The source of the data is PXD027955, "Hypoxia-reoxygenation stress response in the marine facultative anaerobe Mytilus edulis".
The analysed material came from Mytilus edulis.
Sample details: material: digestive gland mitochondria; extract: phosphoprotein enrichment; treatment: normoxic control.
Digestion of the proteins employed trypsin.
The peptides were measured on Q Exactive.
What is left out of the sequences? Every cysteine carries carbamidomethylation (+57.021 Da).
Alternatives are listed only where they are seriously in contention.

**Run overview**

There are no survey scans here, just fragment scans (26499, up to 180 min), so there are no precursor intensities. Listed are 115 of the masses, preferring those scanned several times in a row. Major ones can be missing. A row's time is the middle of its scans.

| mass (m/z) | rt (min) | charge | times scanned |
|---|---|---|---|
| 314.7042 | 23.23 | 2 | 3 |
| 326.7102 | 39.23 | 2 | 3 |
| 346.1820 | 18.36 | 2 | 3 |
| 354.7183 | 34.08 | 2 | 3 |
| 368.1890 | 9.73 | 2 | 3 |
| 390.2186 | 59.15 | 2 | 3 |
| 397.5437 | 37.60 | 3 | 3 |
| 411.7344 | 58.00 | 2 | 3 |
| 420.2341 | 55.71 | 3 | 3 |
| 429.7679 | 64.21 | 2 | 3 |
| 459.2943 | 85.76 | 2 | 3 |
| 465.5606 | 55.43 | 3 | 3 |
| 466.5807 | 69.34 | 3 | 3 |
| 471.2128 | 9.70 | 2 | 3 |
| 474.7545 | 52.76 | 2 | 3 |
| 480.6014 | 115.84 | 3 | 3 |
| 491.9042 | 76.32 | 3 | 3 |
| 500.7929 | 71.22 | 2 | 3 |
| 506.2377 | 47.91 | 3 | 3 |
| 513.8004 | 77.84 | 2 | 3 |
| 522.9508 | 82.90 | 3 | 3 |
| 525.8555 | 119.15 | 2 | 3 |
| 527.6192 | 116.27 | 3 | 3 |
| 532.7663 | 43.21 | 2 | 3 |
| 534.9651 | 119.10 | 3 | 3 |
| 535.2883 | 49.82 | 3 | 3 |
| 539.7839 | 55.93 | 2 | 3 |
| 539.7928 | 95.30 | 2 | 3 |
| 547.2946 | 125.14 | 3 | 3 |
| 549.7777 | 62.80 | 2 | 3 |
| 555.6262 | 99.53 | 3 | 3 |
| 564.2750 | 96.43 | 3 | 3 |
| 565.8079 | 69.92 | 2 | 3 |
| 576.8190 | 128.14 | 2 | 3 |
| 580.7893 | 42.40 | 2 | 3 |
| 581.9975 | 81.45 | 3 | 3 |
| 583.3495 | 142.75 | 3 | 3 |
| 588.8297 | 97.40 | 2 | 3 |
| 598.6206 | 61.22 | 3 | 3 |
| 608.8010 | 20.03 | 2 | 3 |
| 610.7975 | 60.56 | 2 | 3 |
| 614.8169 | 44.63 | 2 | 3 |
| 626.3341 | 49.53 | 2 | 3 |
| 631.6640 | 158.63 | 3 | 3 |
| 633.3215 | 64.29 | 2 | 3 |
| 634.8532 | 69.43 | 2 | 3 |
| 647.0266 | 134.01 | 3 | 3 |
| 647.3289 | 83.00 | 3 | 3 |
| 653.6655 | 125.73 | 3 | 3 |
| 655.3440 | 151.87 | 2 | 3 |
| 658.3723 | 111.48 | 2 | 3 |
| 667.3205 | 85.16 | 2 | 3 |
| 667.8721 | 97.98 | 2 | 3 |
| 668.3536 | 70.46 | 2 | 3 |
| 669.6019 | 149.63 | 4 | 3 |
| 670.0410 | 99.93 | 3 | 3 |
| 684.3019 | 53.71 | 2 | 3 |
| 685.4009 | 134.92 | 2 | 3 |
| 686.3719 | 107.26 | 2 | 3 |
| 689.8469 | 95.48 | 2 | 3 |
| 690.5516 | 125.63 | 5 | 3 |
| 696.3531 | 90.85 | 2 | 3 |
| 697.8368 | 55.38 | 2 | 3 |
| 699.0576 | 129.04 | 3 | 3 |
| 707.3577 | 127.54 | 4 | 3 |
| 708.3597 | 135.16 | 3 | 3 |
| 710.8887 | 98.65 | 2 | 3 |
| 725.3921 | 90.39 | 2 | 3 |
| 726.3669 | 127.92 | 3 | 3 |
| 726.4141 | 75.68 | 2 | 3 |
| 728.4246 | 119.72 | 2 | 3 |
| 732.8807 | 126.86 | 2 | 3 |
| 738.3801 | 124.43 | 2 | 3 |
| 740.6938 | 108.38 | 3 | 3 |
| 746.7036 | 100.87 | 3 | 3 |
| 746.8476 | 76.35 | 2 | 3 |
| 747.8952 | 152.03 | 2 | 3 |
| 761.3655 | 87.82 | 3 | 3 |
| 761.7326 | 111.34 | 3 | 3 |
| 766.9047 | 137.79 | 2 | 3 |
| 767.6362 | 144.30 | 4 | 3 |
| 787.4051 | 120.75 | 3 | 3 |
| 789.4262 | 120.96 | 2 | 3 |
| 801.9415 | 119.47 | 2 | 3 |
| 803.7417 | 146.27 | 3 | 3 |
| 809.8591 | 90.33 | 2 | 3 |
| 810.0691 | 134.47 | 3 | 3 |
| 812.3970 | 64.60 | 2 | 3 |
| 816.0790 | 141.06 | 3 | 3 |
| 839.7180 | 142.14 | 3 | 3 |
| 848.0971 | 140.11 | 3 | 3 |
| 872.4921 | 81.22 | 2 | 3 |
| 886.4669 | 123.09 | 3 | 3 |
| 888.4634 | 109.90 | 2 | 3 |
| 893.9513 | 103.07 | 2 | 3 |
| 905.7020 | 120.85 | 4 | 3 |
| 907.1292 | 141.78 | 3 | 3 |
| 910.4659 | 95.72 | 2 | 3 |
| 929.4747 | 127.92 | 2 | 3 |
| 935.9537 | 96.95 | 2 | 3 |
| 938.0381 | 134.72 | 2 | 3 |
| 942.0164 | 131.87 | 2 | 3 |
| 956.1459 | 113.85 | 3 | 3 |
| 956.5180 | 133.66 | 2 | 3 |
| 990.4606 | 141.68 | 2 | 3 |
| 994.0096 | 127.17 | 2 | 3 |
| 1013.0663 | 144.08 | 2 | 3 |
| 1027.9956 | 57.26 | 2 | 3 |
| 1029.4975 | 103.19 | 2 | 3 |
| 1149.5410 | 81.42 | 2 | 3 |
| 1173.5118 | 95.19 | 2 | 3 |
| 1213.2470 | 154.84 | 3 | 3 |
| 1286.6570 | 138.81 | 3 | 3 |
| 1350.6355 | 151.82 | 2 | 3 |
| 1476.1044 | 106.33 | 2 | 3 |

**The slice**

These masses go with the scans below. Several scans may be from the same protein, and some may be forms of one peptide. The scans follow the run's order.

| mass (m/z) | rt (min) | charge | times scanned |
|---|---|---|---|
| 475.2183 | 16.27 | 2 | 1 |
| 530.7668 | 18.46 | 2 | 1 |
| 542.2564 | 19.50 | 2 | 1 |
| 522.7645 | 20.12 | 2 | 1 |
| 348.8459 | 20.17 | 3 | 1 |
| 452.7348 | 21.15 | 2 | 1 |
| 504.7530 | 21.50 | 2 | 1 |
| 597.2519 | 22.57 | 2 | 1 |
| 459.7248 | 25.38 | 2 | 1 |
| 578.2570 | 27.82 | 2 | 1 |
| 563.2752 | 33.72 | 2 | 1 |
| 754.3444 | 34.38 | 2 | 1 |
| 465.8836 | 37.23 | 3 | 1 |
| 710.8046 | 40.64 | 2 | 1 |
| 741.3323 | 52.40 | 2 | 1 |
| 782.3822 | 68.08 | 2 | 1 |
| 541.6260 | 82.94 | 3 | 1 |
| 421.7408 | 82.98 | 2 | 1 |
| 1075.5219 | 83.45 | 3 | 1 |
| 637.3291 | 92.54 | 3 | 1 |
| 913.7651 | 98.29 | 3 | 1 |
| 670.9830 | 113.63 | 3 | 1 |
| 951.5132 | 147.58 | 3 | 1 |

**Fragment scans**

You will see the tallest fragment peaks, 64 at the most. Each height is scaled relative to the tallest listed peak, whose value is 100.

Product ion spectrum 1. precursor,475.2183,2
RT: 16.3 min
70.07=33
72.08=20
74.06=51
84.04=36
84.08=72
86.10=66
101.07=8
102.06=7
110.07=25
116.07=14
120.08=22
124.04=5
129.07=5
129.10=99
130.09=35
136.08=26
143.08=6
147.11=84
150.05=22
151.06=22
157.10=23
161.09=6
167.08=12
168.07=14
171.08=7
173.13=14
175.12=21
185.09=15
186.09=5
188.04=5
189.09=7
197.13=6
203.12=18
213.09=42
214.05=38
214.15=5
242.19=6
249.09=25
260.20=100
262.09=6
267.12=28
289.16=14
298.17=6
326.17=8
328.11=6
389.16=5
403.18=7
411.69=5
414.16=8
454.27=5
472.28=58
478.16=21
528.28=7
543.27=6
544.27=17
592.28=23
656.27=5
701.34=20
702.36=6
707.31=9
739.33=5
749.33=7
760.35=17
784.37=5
Candidates, best first:
* TM[Oxidation]NDPDIK (prob. 99%)
Source protein: Beta-lactamase-related domain-containing protein (MEDL_13152, A0A8S3QUN7)
Fragment ions:
70.07  imm P
74.06  a1
84.08  imm K-17
86.10  imm L/I
129.10  y1-18
130.09  y1-17
147.11  y1
185.09  b2-64
242.19  y2-18
249.09  b2
260.20  y2
326.17  internal PDI
328.11  internal DPD
414.16  b4-64
454.27  y4-18
472.28  y4
478.16  b4
701.34  y6

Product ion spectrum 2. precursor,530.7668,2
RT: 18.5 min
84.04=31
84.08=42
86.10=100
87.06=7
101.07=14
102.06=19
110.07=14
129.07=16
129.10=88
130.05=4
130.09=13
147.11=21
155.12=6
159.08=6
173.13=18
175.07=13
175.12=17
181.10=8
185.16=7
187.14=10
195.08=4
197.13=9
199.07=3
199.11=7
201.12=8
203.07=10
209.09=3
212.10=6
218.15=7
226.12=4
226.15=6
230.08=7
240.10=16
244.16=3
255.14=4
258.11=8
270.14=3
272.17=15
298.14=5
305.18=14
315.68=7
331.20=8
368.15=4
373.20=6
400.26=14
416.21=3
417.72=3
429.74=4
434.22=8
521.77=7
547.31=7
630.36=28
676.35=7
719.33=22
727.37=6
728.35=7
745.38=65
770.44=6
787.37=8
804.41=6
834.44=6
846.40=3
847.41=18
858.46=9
Candidates, best first:
* DSIDTEKPR (prob. 99%)
Source protein: IVNS1ABP (MEDL_54061, A0A8S3UHG1)
Fragment ions:
84.04  imm E-18
84.08  imm K-17
86.10  imm L/I
102.06  imm E
175.07  a2
175.12  y1
203.07  b2
255.14  y2-17
272.17  y2
298.14  b3-18
315.68  y5^2+
373.20  y6^2+
400.26  y3
429.74  y7^2+
521.77  prec-18^2+
630.36  y5
727.37  y6-18
728.35  y6-17
745.38  y6
858.46  y7

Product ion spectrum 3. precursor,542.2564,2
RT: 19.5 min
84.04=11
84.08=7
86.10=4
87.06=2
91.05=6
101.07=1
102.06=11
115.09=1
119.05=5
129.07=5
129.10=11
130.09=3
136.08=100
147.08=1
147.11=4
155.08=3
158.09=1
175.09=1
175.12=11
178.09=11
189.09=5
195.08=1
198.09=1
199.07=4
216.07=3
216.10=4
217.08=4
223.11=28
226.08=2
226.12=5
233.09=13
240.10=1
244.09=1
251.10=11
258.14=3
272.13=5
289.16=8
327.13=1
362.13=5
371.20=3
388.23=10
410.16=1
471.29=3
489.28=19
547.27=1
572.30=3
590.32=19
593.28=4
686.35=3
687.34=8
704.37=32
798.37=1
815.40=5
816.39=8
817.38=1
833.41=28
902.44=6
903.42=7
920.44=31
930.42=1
Candidates, best first:
* YSENTTVNR (prob. 99%)
Source protein: QCR2 (MEDL_49481, A0A8S3U2W9)
Fragment ions:
84.04  imm E-18
87.06  imm N
102.06  imm E
136.08  imm Y
158.09  y1-17
175.12  y1
189.09  internal SE-28
198.09  internal NT-18
199.07  internal SE-18
216.10  internal NT
217.08  internal SE
223.11  a2
226.08  internal EN-18
233.09  b2-18
244.09  internal EN
251.10  b2
272.13  y2-17
289.16  y2
362.13  b3-18
371.20  y3-17
388.23  y3
489.28  y4
590.32  y5
686.35  y6-18
687.34  y6-17
704.37  y6
815.40  y7-18
833.41  y7
902.44  y8-18
903.42  y8-17
920.44  y8

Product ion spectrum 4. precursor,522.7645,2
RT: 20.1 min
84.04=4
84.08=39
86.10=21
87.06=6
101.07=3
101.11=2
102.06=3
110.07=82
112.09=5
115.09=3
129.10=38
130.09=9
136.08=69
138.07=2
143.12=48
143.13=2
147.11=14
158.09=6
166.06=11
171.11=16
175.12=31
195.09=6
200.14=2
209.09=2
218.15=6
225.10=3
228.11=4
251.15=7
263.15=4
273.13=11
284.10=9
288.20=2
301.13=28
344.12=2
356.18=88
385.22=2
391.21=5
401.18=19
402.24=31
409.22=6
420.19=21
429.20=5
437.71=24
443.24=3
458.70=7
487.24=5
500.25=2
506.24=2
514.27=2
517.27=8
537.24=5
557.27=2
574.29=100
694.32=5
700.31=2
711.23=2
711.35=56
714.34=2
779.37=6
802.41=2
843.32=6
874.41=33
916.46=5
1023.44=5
Candidates, best first:
* AVYHGDNLR (prob. 99%)
Source protein: QCR2 (MEDL_49481, A0A8S3U2W9)
Fragment ions:
86.10  imm L/I
87.06  imm N
110.07  imm H
112.09  imm R-17
136.08  imm Y
143.12  a2
158.09  y1-17
171.11  b2
175.12  y1
195.09  internal HG
273.13  internal YH-28
288.20  y2
301.13  internal YH
356.18  y6^2+
385.22  y3-17
402.24  y3
429.20  y7-17^2+
437.71  y7^2+
487.24  y8^2+
517.27  y4
557.27  y5-17
574.29  y5
694.32  y6-17
711.35  y6
874.41  y7

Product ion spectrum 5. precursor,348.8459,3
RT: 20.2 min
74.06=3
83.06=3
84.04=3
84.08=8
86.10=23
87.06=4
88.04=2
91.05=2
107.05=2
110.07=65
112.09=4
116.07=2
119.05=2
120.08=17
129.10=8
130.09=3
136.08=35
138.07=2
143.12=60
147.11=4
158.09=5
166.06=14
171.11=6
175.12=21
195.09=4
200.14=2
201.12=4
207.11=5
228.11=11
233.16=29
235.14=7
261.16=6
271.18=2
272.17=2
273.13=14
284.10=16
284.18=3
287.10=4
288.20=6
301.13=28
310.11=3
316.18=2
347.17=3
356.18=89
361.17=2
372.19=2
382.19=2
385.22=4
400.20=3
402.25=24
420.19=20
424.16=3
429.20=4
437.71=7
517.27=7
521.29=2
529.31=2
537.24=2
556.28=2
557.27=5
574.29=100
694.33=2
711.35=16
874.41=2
The same neutral mass as scan 4, at another charge and at about the same time. Shared peaks include that scan's y2, y3, y4, y5, y6, y6^2+, y7 and y7^2+.
Candidates, best first:
* AVYHGDNLR (prob. 99%)
Source protein: QCR2 (MEDL_49481, A0A8S3U2W9)
Fragment ions:
86.10  imm L/I
87.06  imm N
88.04  imm D
110.07  imm H
112.09  imm R-17
136.08  imm Y
143.12  a2
158.09  y1-17
171.11  b2
175.12  y1
195.09  internal HG
271.18  y2-17
273.13  internal YH-28
287.10  internal GDN
288.20  y2
301.13  internal YH
310.11  internal HGD
347.17  y6-18^2+
356.18  y6^2+
385.22  y3-17
400.20  internal VYH
402.25  y3
424.16  internal HGDN
429.20  y7-17^2+
437.71  y7^2+
517.27  y4
556.28  y5-18
557.27  y5-17
574.29  y5
694.33  y6-17
711.35  y6
874.41  y7

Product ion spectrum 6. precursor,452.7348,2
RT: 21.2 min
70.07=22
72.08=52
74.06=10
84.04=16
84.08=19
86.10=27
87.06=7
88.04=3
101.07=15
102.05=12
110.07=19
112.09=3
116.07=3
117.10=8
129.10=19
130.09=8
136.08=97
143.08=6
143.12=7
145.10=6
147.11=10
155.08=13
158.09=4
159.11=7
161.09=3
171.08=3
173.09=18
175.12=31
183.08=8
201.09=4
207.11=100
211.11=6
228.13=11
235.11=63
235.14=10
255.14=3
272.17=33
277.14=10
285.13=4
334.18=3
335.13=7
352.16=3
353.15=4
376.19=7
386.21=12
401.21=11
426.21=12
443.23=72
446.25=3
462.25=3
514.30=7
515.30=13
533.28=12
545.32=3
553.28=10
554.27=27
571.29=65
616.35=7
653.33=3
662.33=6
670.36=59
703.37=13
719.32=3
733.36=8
Candidates, best first:
* AYVQGPNR (prob. 95%)
Source protein: QCR2 (MEDL_49481, A0A8S3U2W9)
Fragment ions:
70.07  imm P
72.08  imm V
84.04  imm Q-17
87.06  imm N
101.07  imm Q
112.09  imm R-17
136.08  imm Y
155.08  internal GP
158.09  y1-17
175.12  y1
207.11  a2
228.13  internal VQ
235.11  b2
334.18  b3
386.21  y3
426.21  y4-17
443.23  y4
554.27  y5-17
571.29  y5
653.33  y6-17
670.36  y6

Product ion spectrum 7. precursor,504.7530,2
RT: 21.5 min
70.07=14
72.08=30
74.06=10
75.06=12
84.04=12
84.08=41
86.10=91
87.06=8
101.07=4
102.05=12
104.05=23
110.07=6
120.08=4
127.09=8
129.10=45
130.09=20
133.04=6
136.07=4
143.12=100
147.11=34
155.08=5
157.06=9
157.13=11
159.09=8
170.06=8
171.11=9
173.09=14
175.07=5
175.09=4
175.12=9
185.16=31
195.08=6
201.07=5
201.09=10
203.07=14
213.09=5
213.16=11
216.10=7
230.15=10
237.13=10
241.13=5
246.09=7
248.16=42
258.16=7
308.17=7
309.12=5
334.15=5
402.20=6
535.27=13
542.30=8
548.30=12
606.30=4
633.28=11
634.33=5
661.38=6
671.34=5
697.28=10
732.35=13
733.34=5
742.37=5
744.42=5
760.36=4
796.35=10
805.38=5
Candidates, best first:
* AEM[Oxidation]LSSQVK (prob. 98%)
Source protein: Dynactin subunit 1 (MEDL_2336, A0A8S3PUC1)
Fragment ions:
72.08  imm V
84.04  imm E-18
84.08  imm K-17
86.10  imm L/I
101.07  imm Q
102.05  imm E
104.05  imm M
129.10  y1-18
130.09  y1-17
147.11  y1
173.09  a2
201.09  b2
402.20  internal SSQV
548.30  y5
661.38  y6
744.42  y7-64

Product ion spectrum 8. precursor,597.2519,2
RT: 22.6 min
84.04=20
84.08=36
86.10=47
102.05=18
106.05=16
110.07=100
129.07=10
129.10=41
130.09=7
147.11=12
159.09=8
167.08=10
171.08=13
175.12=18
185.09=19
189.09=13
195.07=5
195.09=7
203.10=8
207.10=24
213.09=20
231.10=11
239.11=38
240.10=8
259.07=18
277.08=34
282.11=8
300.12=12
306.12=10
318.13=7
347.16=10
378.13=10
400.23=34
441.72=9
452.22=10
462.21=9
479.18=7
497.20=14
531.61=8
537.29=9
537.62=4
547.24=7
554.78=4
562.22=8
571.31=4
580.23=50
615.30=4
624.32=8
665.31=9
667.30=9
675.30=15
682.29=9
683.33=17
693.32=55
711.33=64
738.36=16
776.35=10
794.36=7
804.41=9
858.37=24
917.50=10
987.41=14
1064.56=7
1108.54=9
Candidates, best first:
* HTEETIM[Oxidation]ETS (prob. 99%)
Source protein: Dynactin subunit 1 (MEDL_2336, A0A8S3PUC1)
Fragment ions:
84.04  imm E-18
86.10  imm L/I
102.05  imm E
106.05  y1
110.07  imm H
189.09  y2-18
203.10  internal TE-28
207.10  y2
213.09  internal TE-18
231.10  internal TE
239.11  b2
259.07  internal M[Oxidation]E-18
277.08  internal M[Oxidation]E
318.13  y3-18
347.16  b6-18^2+
378.13  internal M[Oxidation]ET
479.18  b4-18
497.20  b4
580.23  b5-18
683.33  a6
693.32  b6-18
711.33  b6
794.36  b7-64
858.37  b7
987.41  b8

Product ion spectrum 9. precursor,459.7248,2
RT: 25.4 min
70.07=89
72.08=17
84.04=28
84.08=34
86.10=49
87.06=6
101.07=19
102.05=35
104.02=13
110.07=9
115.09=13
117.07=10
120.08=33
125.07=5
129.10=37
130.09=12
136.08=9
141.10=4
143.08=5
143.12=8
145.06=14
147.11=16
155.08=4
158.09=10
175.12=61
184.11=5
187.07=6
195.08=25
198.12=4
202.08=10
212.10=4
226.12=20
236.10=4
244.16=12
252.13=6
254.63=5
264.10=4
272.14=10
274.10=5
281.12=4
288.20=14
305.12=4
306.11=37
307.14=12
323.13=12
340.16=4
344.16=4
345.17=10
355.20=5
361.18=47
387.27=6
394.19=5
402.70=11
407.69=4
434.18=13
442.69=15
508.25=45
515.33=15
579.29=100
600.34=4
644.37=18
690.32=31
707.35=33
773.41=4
Candidates, best first:
* NPQAFGER (prob. 99%)
Source protein: MVP (MEDL_1334, A0A8S3PPQ6)
Fragment ions:
70.07  imm P
84.04  imm E-18
87.06  a1
101.07  imm Q
102.05  imm E
120.08  imm F
158.09  y1-17
175.12  y1
184.11  a2
187.07  internal GE
195.08  b2-17
198.12  internal PQ-28
212.10  b2
226.12  internal PQ
254.63  y4^2+
323.13  b3-17
340.16  b3
344.16  y3-17
345.17  y6-18^2+
361.18  y3
394.19  y7-17^2+
402.70  y7^2+
508.25  y4
579.29  y5
690.32  y6-17
707.35  y6

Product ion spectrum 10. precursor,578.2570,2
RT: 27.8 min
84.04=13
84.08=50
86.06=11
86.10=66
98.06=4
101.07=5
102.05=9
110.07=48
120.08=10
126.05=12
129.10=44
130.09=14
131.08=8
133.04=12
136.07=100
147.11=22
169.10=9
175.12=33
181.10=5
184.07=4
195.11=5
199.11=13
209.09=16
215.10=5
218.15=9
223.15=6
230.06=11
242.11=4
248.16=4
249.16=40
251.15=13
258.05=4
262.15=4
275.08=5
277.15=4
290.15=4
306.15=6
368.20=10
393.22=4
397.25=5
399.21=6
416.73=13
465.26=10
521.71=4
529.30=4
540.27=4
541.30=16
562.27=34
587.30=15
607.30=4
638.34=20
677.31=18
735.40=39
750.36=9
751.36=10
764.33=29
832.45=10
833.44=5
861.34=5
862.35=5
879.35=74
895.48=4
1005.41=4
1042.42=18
Candidates, best first:
* LYDSDYHSR (prob. 99%)
Source protein: Glucose-methanol-choline oxidoreductase N-terminal domain-containing protein (MEDL_35639, A0A8S3SU81)
Fragment ions:
86.10  imm L/I
110.07  imm H
136.07  imm Y
175.12  y1
249.16  a2
262.15  y2
277.15  b2
399.21  y3
521.71  y8^2+
562.27  y4
764.33  y6
861.34  y7-18
879.35  y7
1042.42  y8

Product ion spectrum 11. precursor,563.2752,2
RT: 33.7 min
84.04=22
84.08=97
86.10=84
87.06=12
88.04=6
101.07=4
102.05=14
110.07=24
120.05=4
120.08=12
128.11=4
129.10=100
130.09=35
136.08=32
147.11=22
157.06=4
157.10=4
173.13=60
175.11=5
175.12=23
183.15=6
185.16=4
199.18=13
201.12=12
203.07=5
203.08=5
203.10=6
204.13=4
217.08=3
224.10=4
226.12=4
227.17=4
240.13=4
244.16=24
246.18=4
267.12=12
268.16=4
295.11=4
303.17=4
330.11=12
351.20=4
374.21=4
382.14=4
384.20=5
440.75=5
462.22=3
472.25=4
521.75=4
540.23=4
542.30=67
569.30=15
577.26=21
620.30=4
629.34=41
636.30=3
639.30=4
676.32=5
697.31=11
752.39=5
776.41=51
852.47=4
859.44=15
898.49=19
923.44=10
Candidates, best first:
* TTM[Oxidation]FSPAAGAR (prob. 90%)
Source protein: COL6A (MEDL_1112, A0A8S3PP84)
Fragment ions:
120.08  imm F
175.11  a2
175.12  y1
203.10  b2
240.13  internal PAA
303.17  y3
374.21  y4
382.14  internal M[Oxidation]FS
462.22  y9^2+
542.30  y6
629.34  y7
776.41  y8
859.44  y9-64
923.44  y9

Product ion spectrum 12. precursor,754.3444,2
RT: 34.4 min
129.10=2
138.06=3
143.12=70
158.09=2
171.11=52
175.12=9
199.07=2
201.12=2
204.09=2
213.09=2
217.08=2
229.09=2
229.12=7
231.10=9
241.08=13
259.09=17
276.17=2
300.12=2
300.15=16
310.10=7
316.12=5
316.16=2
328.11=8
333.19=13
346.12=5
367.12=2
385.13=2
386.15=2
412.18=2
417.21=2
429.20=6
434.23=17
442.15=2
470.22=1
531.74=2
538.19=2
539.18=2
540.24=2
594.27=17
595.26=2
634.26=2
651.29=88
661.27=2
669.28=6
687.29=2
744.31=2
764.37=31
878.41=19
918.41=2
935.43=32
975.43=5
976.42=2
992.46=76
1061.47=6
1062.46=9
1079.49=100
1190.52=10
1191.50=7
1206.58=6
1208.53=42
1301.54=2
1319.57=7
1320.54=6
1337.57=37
Candidates, best first:
* AVEESGGNLGCTGTR (prob. 99%)
Source protein: QCR2 (MEDL_49481, A0A8S3U2W9)
Fragment ions:
143.12  a2
158.09  y1-17
171.11  b2
175.12  y1
199.07  internal ES-18
201.12  internal VE-28
217.08  internal ES
229.09  internal GGN
229.12  internal VE
231.10  internal EE-28
241.08  internal EE-18
259.09  internal EE
276.17  y2
300.15  b3
316.12  internal SGGN
316.16  y3-17
328.11  internal EES-18
333.19  y3
346.12  internal EES
417.21  y4-17
429.20  b4
434.23  y4
531.74  y11-17^2+
540.24  y11^2+
594.27  y5
634.26  y6-17
651.29  y6
744.31  b8
764.37  y7
878.41  y8
918.41  y9-17
935.43  y9
975.43  y10-17
992.46  y10
1061.47  y11-18
1062.46  y11-17
1079.49  y11
1190.52  y12-18
1191.50  y12-17
1208.53  y12
1319.57  y13-18
1320.54  y13-17
1337.57  y13

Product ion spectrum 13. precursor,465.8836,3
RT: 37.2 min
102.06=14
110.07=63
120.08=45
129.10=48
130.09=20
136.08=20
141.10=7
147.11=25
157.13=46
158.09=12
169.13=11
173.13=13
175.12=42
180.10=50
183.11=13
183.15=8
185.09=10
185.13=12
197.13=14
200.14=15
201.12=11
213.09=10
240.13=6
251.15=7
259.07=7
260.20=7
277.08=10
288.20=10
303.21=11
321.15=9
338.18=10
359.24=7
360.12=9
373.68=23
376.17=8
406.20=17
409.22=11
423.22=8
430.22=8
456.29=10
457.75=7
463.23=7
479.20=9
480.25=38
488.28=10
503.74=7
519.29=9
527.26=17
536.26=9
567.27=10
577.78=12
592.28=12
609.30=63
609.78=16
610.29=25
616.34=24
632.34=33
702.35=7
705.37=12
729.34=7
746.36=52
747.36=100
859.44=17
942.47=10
Candidates, best first:
* LM[Oxidation]EM[Oxidation]IHEAAYR (prob. 99%)
Source protein: QCR2 (MEDL_49481, A0A8S3U2W9)
Fragment ions:
102.06  imm E
110.07  imm H
136.08  imm Y
158.09  y1-17
175.12  y1
197.13  b2-64
321.15  y2-17
338.18  y2
373.68  y6^2+
409.22  y3
430.22  y7^2+
463.23  y4-17
480.25  y4
503.74  y8^2+
592.28  y5-17
609.30  y5
746.36  y6
859.44  y7
942.47  y8-64

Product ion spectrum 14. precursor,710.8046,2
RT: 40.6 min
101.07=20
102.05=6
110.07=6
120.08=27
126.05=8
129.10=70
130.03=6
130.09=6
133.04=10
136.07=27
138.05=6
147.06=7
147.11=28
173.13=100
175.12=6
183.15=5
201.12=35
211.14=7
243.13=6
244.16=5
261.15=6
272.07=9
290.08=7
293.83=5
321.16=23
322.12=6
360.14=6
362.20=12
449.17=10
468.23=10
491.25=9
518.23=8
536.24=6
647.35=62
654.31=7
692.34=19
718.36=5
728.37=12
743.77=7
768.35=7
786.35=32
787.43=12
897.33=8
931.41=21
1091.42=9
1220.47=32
Candidates, best first:
* TVECYNYETNK (prob. 99%)
Source protein: IVNS1ABP (MEDL_54061, A0A8S3UHG1)
Fragment ions:
102.05  imm E
129.10  y1-18
130.09  y1-17
133.04  imm C(cam)
136.07  imm Y
147.11  y1
173.13  a2
201.12  b2
261.15  y2
362.20  y3
491.25  y4
654.31  y5
768.35  y6
931.41  y7
1091.42  y8
1220.47  y9

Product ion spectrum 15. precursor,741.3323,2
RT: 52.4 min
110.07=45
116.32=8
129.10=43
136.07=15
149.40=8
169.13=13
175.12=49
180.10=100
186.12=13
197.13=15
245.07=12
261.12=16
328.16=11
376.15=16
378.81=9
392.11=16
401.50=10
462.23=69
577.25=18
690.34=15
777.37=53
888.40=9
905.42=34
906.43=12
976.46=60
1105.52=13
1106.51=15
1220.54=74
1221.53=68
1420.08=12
Candidates, best first:
* LM[Oxidation]DEAQSLDTADR as its M+1 isotope (prob. 99%)
Source protein: NAA15_16 (MEDL_42731, A0A8S3TFE1)
Fragment ions:
175.12  y1
197.13  b2-64
245.07  internal DE
261.12  b2
376.15  b3
392.11  internal M[Oxidation]DE
462.23  y4
577.25  y5
690.34  y6
777.37  y7
888.40  y8-17
905.42  y8
976.46  y9
1220.54  y11

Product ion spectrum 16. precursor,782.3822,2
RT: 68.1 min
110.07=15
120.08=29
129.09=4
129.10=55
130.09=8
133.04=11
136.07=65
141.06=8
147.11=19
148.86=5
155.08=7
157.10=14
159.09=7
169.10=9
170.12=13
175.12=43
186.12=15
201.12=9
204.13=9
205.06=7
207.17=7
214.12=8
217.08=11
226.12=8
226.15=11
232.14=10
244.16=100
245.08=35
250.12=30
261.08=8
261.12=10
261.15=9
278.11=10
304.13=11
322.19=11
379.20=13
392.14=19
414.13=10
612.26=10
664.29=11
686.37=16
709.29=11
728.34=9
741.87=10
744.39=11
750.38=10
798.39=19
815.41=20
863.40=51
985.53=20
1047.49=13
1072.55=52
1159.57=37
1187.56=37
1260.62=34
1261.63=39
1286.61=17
Candidates, best first:
* GVM[Oxidation]TSSGLEGHIFGR (prob. 99%)
Source protein: Glucose-methanol-choline oxidoreductase N-terminal domain-containing protein (MEDL_35639, A0A8S3SU81)
Fragment ions:
110.07  imm H
120.08  imm F
129.10  a2
157.10  b2
175.12  y1
232.14  y2
304.13  b3
379.20  y3
686.37  y6
750.38  prec-64^2+
798.39  y7-17
815.41  y7
1072.55  y10
1159.57  y11
1260.62  y12

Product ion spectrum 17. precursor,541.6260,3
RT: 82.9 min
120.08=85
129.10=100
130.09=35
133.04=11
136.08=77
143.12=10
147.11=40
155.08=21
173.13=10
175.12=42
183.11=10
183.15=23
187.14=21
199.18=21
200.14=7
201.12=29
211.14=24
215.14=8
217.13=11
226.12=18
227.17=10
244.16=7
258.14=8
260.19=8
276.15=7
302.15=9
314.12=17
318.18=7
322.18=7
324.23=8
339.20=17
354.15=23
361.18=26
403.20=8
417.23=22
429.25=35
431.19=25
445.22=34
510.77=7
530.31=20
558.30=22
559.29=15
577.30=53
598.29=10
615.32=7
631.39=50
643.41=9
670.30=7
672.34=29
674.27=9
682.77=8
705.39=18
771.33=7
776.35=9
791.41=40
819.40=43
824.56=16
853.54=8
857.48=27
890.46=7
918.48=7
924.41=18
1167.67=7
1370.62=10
Candidates, best first:
* [Gln->pyro-Glu]-QPVHLGGFVKPGFEK (prob. 99%)
Source protein: Beta-lactamase-related domain-containing protein (MEDL_13152, A0A8S3QUN7)
Fragment ions:
120.08  imm F
129.10  y1-18
130.09  y1-17
147.11  y1
258.14  y2-18
276.15  y2
302.15  internal PGF
417.23  a4
431.19  internal PGFE
445.22  b4
558.30  b5
559.29  y5-18
577.30  y5
598.29  b6-17
615.32  b6
672.34  b7
705.39  y6
791.41  a8
819.40  b8
918.48  b9

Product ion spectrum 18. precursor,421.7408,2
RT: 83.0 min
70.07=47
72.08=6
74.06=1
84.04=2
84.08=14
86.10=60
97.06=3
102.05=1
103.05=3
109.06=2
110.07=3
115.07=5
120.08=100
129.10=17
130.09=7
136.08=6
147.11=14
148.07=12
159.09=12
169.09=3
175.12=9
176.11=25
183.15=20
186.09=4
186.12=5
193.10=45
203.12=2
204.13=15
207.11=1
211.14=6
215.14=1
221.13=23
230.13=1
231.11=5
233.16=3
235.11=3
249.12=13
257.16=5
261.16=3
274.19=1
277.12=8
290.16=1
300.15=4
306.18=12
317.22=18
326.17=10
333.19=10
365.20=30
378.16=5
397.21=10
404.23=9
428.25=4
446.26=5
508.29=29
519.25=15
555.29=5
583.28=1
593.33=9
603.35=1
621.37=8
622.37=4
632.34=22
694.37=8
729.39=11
Candidates, best first:
* LPLDAWK (prob. 95%)
Source protein: SLC33A1 (MEDL_4931, A0A8S3PZ86)
Fragment ions:
70.07  imm P
84.08  imm K-17
86.10  imm L/I
129.10  y1-18
130.09  y1-17
147.11  y1
159.09  imm W
183.15  a2
211.14  b2
300.15  internal LDA
326.17  internal PLD
333.19  y2
365.20  y6^2+
397.21  internal PLDA
404.23  y3
519.25  y4
583.28  internal PLDAW
632.34  y5
729.39  y6

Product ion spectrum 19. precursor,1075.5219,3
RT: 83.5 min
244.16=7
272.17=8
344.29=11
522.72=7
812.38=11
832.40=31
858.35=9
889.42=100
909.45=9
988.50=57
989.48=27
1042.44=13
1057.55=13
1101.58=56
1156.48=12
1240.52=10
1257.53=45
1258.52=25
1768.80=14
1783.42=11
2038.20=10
Candidates, best first:
* QIRDSPDDDNTPSNNVQNIIVGPTDSSTPK (prob. 90%)
Source protein: RAB11A (MEDL_42609, A0A8S3TE39)
Fragment ions:
244.16  y2
812.38  b7
832.40  y8
889.42  y9
988.50  y10
1042.44  b9
1101.58  y11
1156.48  b10
1240.52  b11-17
1257.53  b11
1768.80  b16

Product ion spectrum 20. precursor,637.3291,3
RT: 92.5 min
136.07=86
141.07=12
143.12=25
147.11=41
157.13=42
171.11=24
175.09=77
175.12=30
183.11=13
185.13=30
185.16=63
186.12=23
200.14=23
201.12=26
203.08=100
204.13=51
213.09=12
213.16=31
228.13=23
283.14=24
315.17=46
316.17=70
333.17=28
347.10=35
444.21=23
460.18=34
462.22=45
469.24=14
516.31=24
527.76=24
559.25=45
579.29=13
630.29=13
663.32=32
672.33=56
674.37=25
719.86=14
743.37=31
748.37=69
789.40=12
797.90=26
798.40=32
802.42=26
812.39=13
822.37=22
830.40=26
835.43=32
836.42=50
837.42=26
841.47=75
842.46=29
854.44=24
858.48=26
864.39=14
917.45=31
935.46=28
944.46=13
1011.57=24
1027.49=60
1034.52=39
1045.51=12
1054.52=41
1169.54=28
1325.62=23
Candidates, best first:
* MALVGLGVDHDQLVEEGK (prob. 99%)
Source protein: QCR2 (MEDL_49481, A0A8S3U2W9)
Fragment ions:
143.12  internal GL-28
147.11  y1
157.13  internal AL-28
171.11  internal GL
175.09  a2
185.13  internal AL
185.16  internal LV-28
186.12  y2-18
203.08  b2
204.13  y2
213.16  internal LV
228.13  internal GLG
315.17  y3-18
316.17  b3
333.17  y3
444.21  y4-18
462.22  y4
527.76  y9^2+
663.32  y12^2+
674.37  y6
719.86  y13^2+
748.37  y14^2+
789.40  b15^2+
797.90  y15^2+
798.40  y15^2+ M+1
802.42  y7
854.44  y16^2+
917.45  y8
1054.52  y9
1169.54  y10
1325.62  y12

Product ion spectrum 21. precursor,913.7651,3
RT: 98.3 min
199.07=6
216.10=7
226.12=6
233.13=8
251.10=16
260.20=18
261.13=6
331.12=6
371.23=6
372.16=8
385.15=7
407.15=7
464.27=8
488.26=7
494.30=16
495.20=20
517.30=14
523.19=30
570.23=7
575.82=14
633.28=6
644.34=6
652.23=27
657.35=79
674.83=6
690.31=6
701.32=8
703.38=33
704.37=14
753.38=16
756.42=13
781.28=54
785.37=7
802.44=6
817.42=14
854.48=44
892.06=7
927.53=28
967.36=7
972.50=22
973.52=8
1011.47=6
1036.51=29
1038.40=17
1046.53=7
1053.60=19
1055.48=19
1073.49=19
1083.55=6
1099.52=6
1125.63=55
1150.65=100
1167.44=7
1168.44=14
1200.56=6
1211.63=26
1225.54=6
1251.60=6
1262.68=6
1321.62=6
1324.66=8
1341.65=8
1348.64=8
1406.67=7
Candidates, best first:
* ESWGQIKEDPYGPSQSM[Oxidation]VWEQIK as its M+1 isotope (prob. 90%)
Source protein: HIG1 domain-containing protein (MEDL_9820, A0A8S3QF66)
Fragment ions:
199.07  b2-18
260.20  y2
371.23  y3-17
385.15  b3-18
517.30  y4
570.23  b5-18
674.83  y11^2+
701.32  b6
703.38  y5
802.44  y6
1036.51  y8
1055.48  b9-18
1073.49  b9
1251.60  y10
1348.64  y11

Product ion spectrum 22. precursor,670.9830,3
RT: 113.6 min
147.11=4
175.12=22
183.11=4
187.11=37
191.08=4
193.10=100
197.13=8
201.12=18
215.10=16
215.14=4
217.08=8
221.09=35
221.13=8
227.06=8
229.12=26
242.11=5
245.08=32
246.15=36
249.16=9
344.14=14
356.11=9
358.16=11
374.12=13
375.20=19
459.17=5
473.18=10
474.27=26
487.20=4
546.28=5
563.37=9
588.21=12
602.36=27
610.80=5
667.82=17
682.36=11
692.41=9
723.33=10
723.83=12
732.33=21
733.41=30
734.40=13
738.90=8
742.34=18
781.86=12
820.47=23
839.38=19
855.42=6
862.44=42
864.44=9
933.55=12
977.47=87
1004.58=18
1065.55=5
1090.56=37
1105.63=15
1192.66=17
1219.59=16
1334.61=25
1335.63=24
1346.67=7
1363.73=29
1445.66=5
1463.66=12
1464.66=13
Candidates, best first:
* GYLDVEDEIDEMKVEAR (prob. 99%)
Source protein: SLC2A1 (MEDL_19774, A0A8S3RGE2)
Fragment ions:
175.12  y1
187.11  internal DV-28
193.10  a2
201.12  internal LD-28
215.10  internal DV
217.08  internal ED-28
221.09  b2
227.06  internal ED-18
229.12  internal LD
245.08  internal ED
246.15  y2
344.14  internal DVE
356.11  internal EDE-18
358.16  internal DEI
374.12  internal EDE
375.20  y3
459.17  internal DVED
473.18  internal VEDE
474.27  y4
487.20  internal EDEI
602.36  y5
667.82  y11^2+
723.33  y12-18^2+
723.83  y12-17^2+
732.33  y12^2+
781.86  y13^2+
839.38  y14^2+
862.44  y7
977.47  y8
1090.56  y9
1219.59  y10
1445.66  y12-18
1463.66  y12
1464.66  y12 M+1

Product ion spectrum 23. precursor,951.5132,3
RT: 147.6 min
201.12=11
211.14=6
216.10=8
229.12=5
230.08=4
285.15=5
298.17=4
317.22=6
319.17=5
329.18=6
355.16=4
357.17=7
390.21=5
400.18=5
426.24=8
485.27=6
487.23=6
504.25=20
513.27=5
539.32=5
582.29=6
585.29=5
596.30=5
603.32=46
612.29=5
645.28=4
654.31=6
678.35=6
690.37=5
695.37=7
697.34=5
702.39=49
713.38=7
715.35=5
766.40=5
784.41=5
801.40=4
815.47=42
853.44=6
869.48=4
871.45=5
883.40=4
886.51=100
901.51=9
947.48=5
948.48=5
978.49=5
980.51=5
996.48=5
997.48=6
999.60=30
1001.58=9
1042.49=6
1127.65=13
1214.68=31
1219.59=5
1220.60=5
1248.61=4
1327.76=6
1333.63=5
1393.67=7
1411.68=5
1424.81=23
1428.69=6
Candidates, best first:
* LDNGLTVASLENNSPISQIALVVNAGSR (prob. 99%)
Source protein: QCR2 (MEDL_49481, A0A8S3U2W9)
Fragment ions:
201.12  a2
211.14  internal PI
216.10  internal SQ
229.12  b2
285.15  internal NGL
298.17  internal SPI
319.17  y3
329.18  internal ISQ
357.17  internal LEN
390.21  y4
400.18  b4
426.24  internal PISQ
485.27  a5
487.23  y5-17
504.25  y5
513.27  b5
539.32  internal PISQI
596.30  b6-18
603.32  y6
695.37  b7-18
702.39  y7
713.38  b7
766.40  b8-18
784.41  b8
815.47  y8
853.44  b9-18
869.48  y9-17
871.45  b9
886.51  y9
999.60  y10
1127.65  y11
1214.68  y12
1327.76  y13
1411.68  b14-17
1424.81  y14
1428.69  b14

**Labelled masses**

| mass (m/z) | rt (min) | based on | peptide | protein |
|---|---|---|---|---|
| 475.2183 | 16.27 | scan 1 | TM[Oxidation]NDPDIK | Beta-lactamase-related domain-containing protein (A0A8S3QUN7) |
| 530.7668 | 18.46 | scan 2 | DSIDTEKPR | IVNS1ABP (A0A8S3UHG1) |
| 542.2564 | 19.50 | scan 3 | YSENTTVNR | QCR2 (A0A8S3U2W9) |
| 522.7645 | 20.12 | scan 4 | AVYHGDNLR | QCR2 (A0A8S3U2W9) |
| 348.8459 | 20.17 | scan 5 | AVYHGDNLR | QCR2 (A0A8S3U2W9) |
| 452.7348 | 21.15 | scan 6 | AYVQGPNR | QCR2 (A0A8S3U2W9) |
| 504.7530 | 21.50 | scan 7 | AEM[Oxidation]LSSQVK | Dynactin subunit 1 (A0A8S3PUC1) |
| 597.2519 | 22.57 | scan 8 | HTEETIM[Oxidation]ETS | Dynactin subunit 1 (A0A8S3PUC1) |
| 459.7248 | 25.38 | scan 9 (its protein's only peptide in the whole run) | NPQAFGER | MVP (A0A8S3PPQ6) (rests on one peptide) |
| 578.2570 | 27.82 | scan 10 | LYDSDYHSR | Glucose-methanol-choline oxidoreductase N-terminal domain-containing protein (A0A8S3SU81) |
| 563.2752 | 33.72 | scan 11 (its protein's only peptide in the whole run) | TTM[Oxidation]FSPAAGAR | COL6A (A0A8S3PP84) (rests on one peptide) |
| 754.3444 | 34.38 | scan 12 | AVEESGGNLGCTGTR | QCR2 (A0A8S3U2W9) |
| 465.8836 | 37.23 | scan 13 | LM[Oxidation]EM[Oxidation]IHEAAYR | QCR2 (A0A8S3U2W9) |
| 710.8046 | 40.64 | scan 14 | TVECYNYETNK | IVNS1ABP (A0A8S3UHG1) |
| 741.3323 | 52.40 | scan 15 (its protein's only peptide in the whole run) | LM[Oxidation]DEAQSLDTADR as its M+1 isotope | NAA15_16 (A0A8S3TFE1) (rests on one peptide) |
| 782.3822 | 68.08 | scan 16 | GVM[Oxidation]TSSGLEGHIFGR | Glucose-methanol-choline oxidoreductase N-terminal domain-containing protein (A0A8S3SU81) |
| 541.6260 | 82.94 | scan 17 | [Gln->pyro-Glu]-QPVHLGGFVKPGFEK | Beta-lactamase-related domain-containing protein (A0A8S3QUN7) |
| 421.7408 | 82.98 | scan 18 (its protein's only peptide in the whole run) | LPLDAWK | SLC33A1 (A0A8S3PZ86) (rests on one peptide) |
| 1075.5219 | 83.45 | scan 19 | QIRDSPDDDNTPSNNVQNIIVGPTDSSTPK | RAB11A (A0A8S3TE39) |
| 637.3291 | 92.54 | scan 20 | MALVGLGVDHDQLVEEGK | QCR2 (A0A8S3U2W9) |
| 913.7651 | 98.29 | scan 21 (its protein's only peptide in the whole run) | ESWGQIKEDPYGPSQSM[Oxidation]VWEQIK as its M+1 isotope | HIG1 domain-containing protein (A0A8S3QF66) (rests on one peptide) |
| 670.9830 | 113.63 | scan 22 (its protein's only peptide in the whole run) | GYLDVEDEIDEMKVEAR | SLC2A1 (A0A8S3RGE2) (rests on one peptide) |
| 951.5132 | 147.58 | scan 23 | LDNGLTVASLENNSPISQIALVVNAGSR | QCR2 (A0A8S3U2W9) |

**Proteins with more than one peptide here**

- Scans 1 and 17: 2 peptides of Beta-lactamase-related domain-containing protein (MEDL_13152, A0A8S3QUN7). These scans cover residues 23-37 and 272-279 of its 441 residues.
- Scans 2 and 14: 2 peptides of IVNS1ABP (MEDL_54061, A0A8S3UHG1). These scans cover residues 220-228 and 419-429 of its 636 residues.
- Scans 3, 4, 5, 6, 12, 13, 20 and 23: 7 peptides of QCR2 (MEDL_49481, A0A8S3U2W9). These scans cover residues 42-69, 101-115, 176-186, 214-239, 249-257 and 299-307 of its 531 residues.
- Scans 7 and 8: 2 peptides of Dynactin subunit 1 (MEDL_2336, A0A8S3PUC1). These scans cover residues 673-681 and 1584-1593 of its 1593 residues.
- Scans 10 and 16: 2 peptides of Glucose-methanol-choline oxidoreductase N-terminal domain-containing protein (MEDL_35639, A0A8S3SU81). These scans cover residues 171-179 and 365-379 of its 608 residues.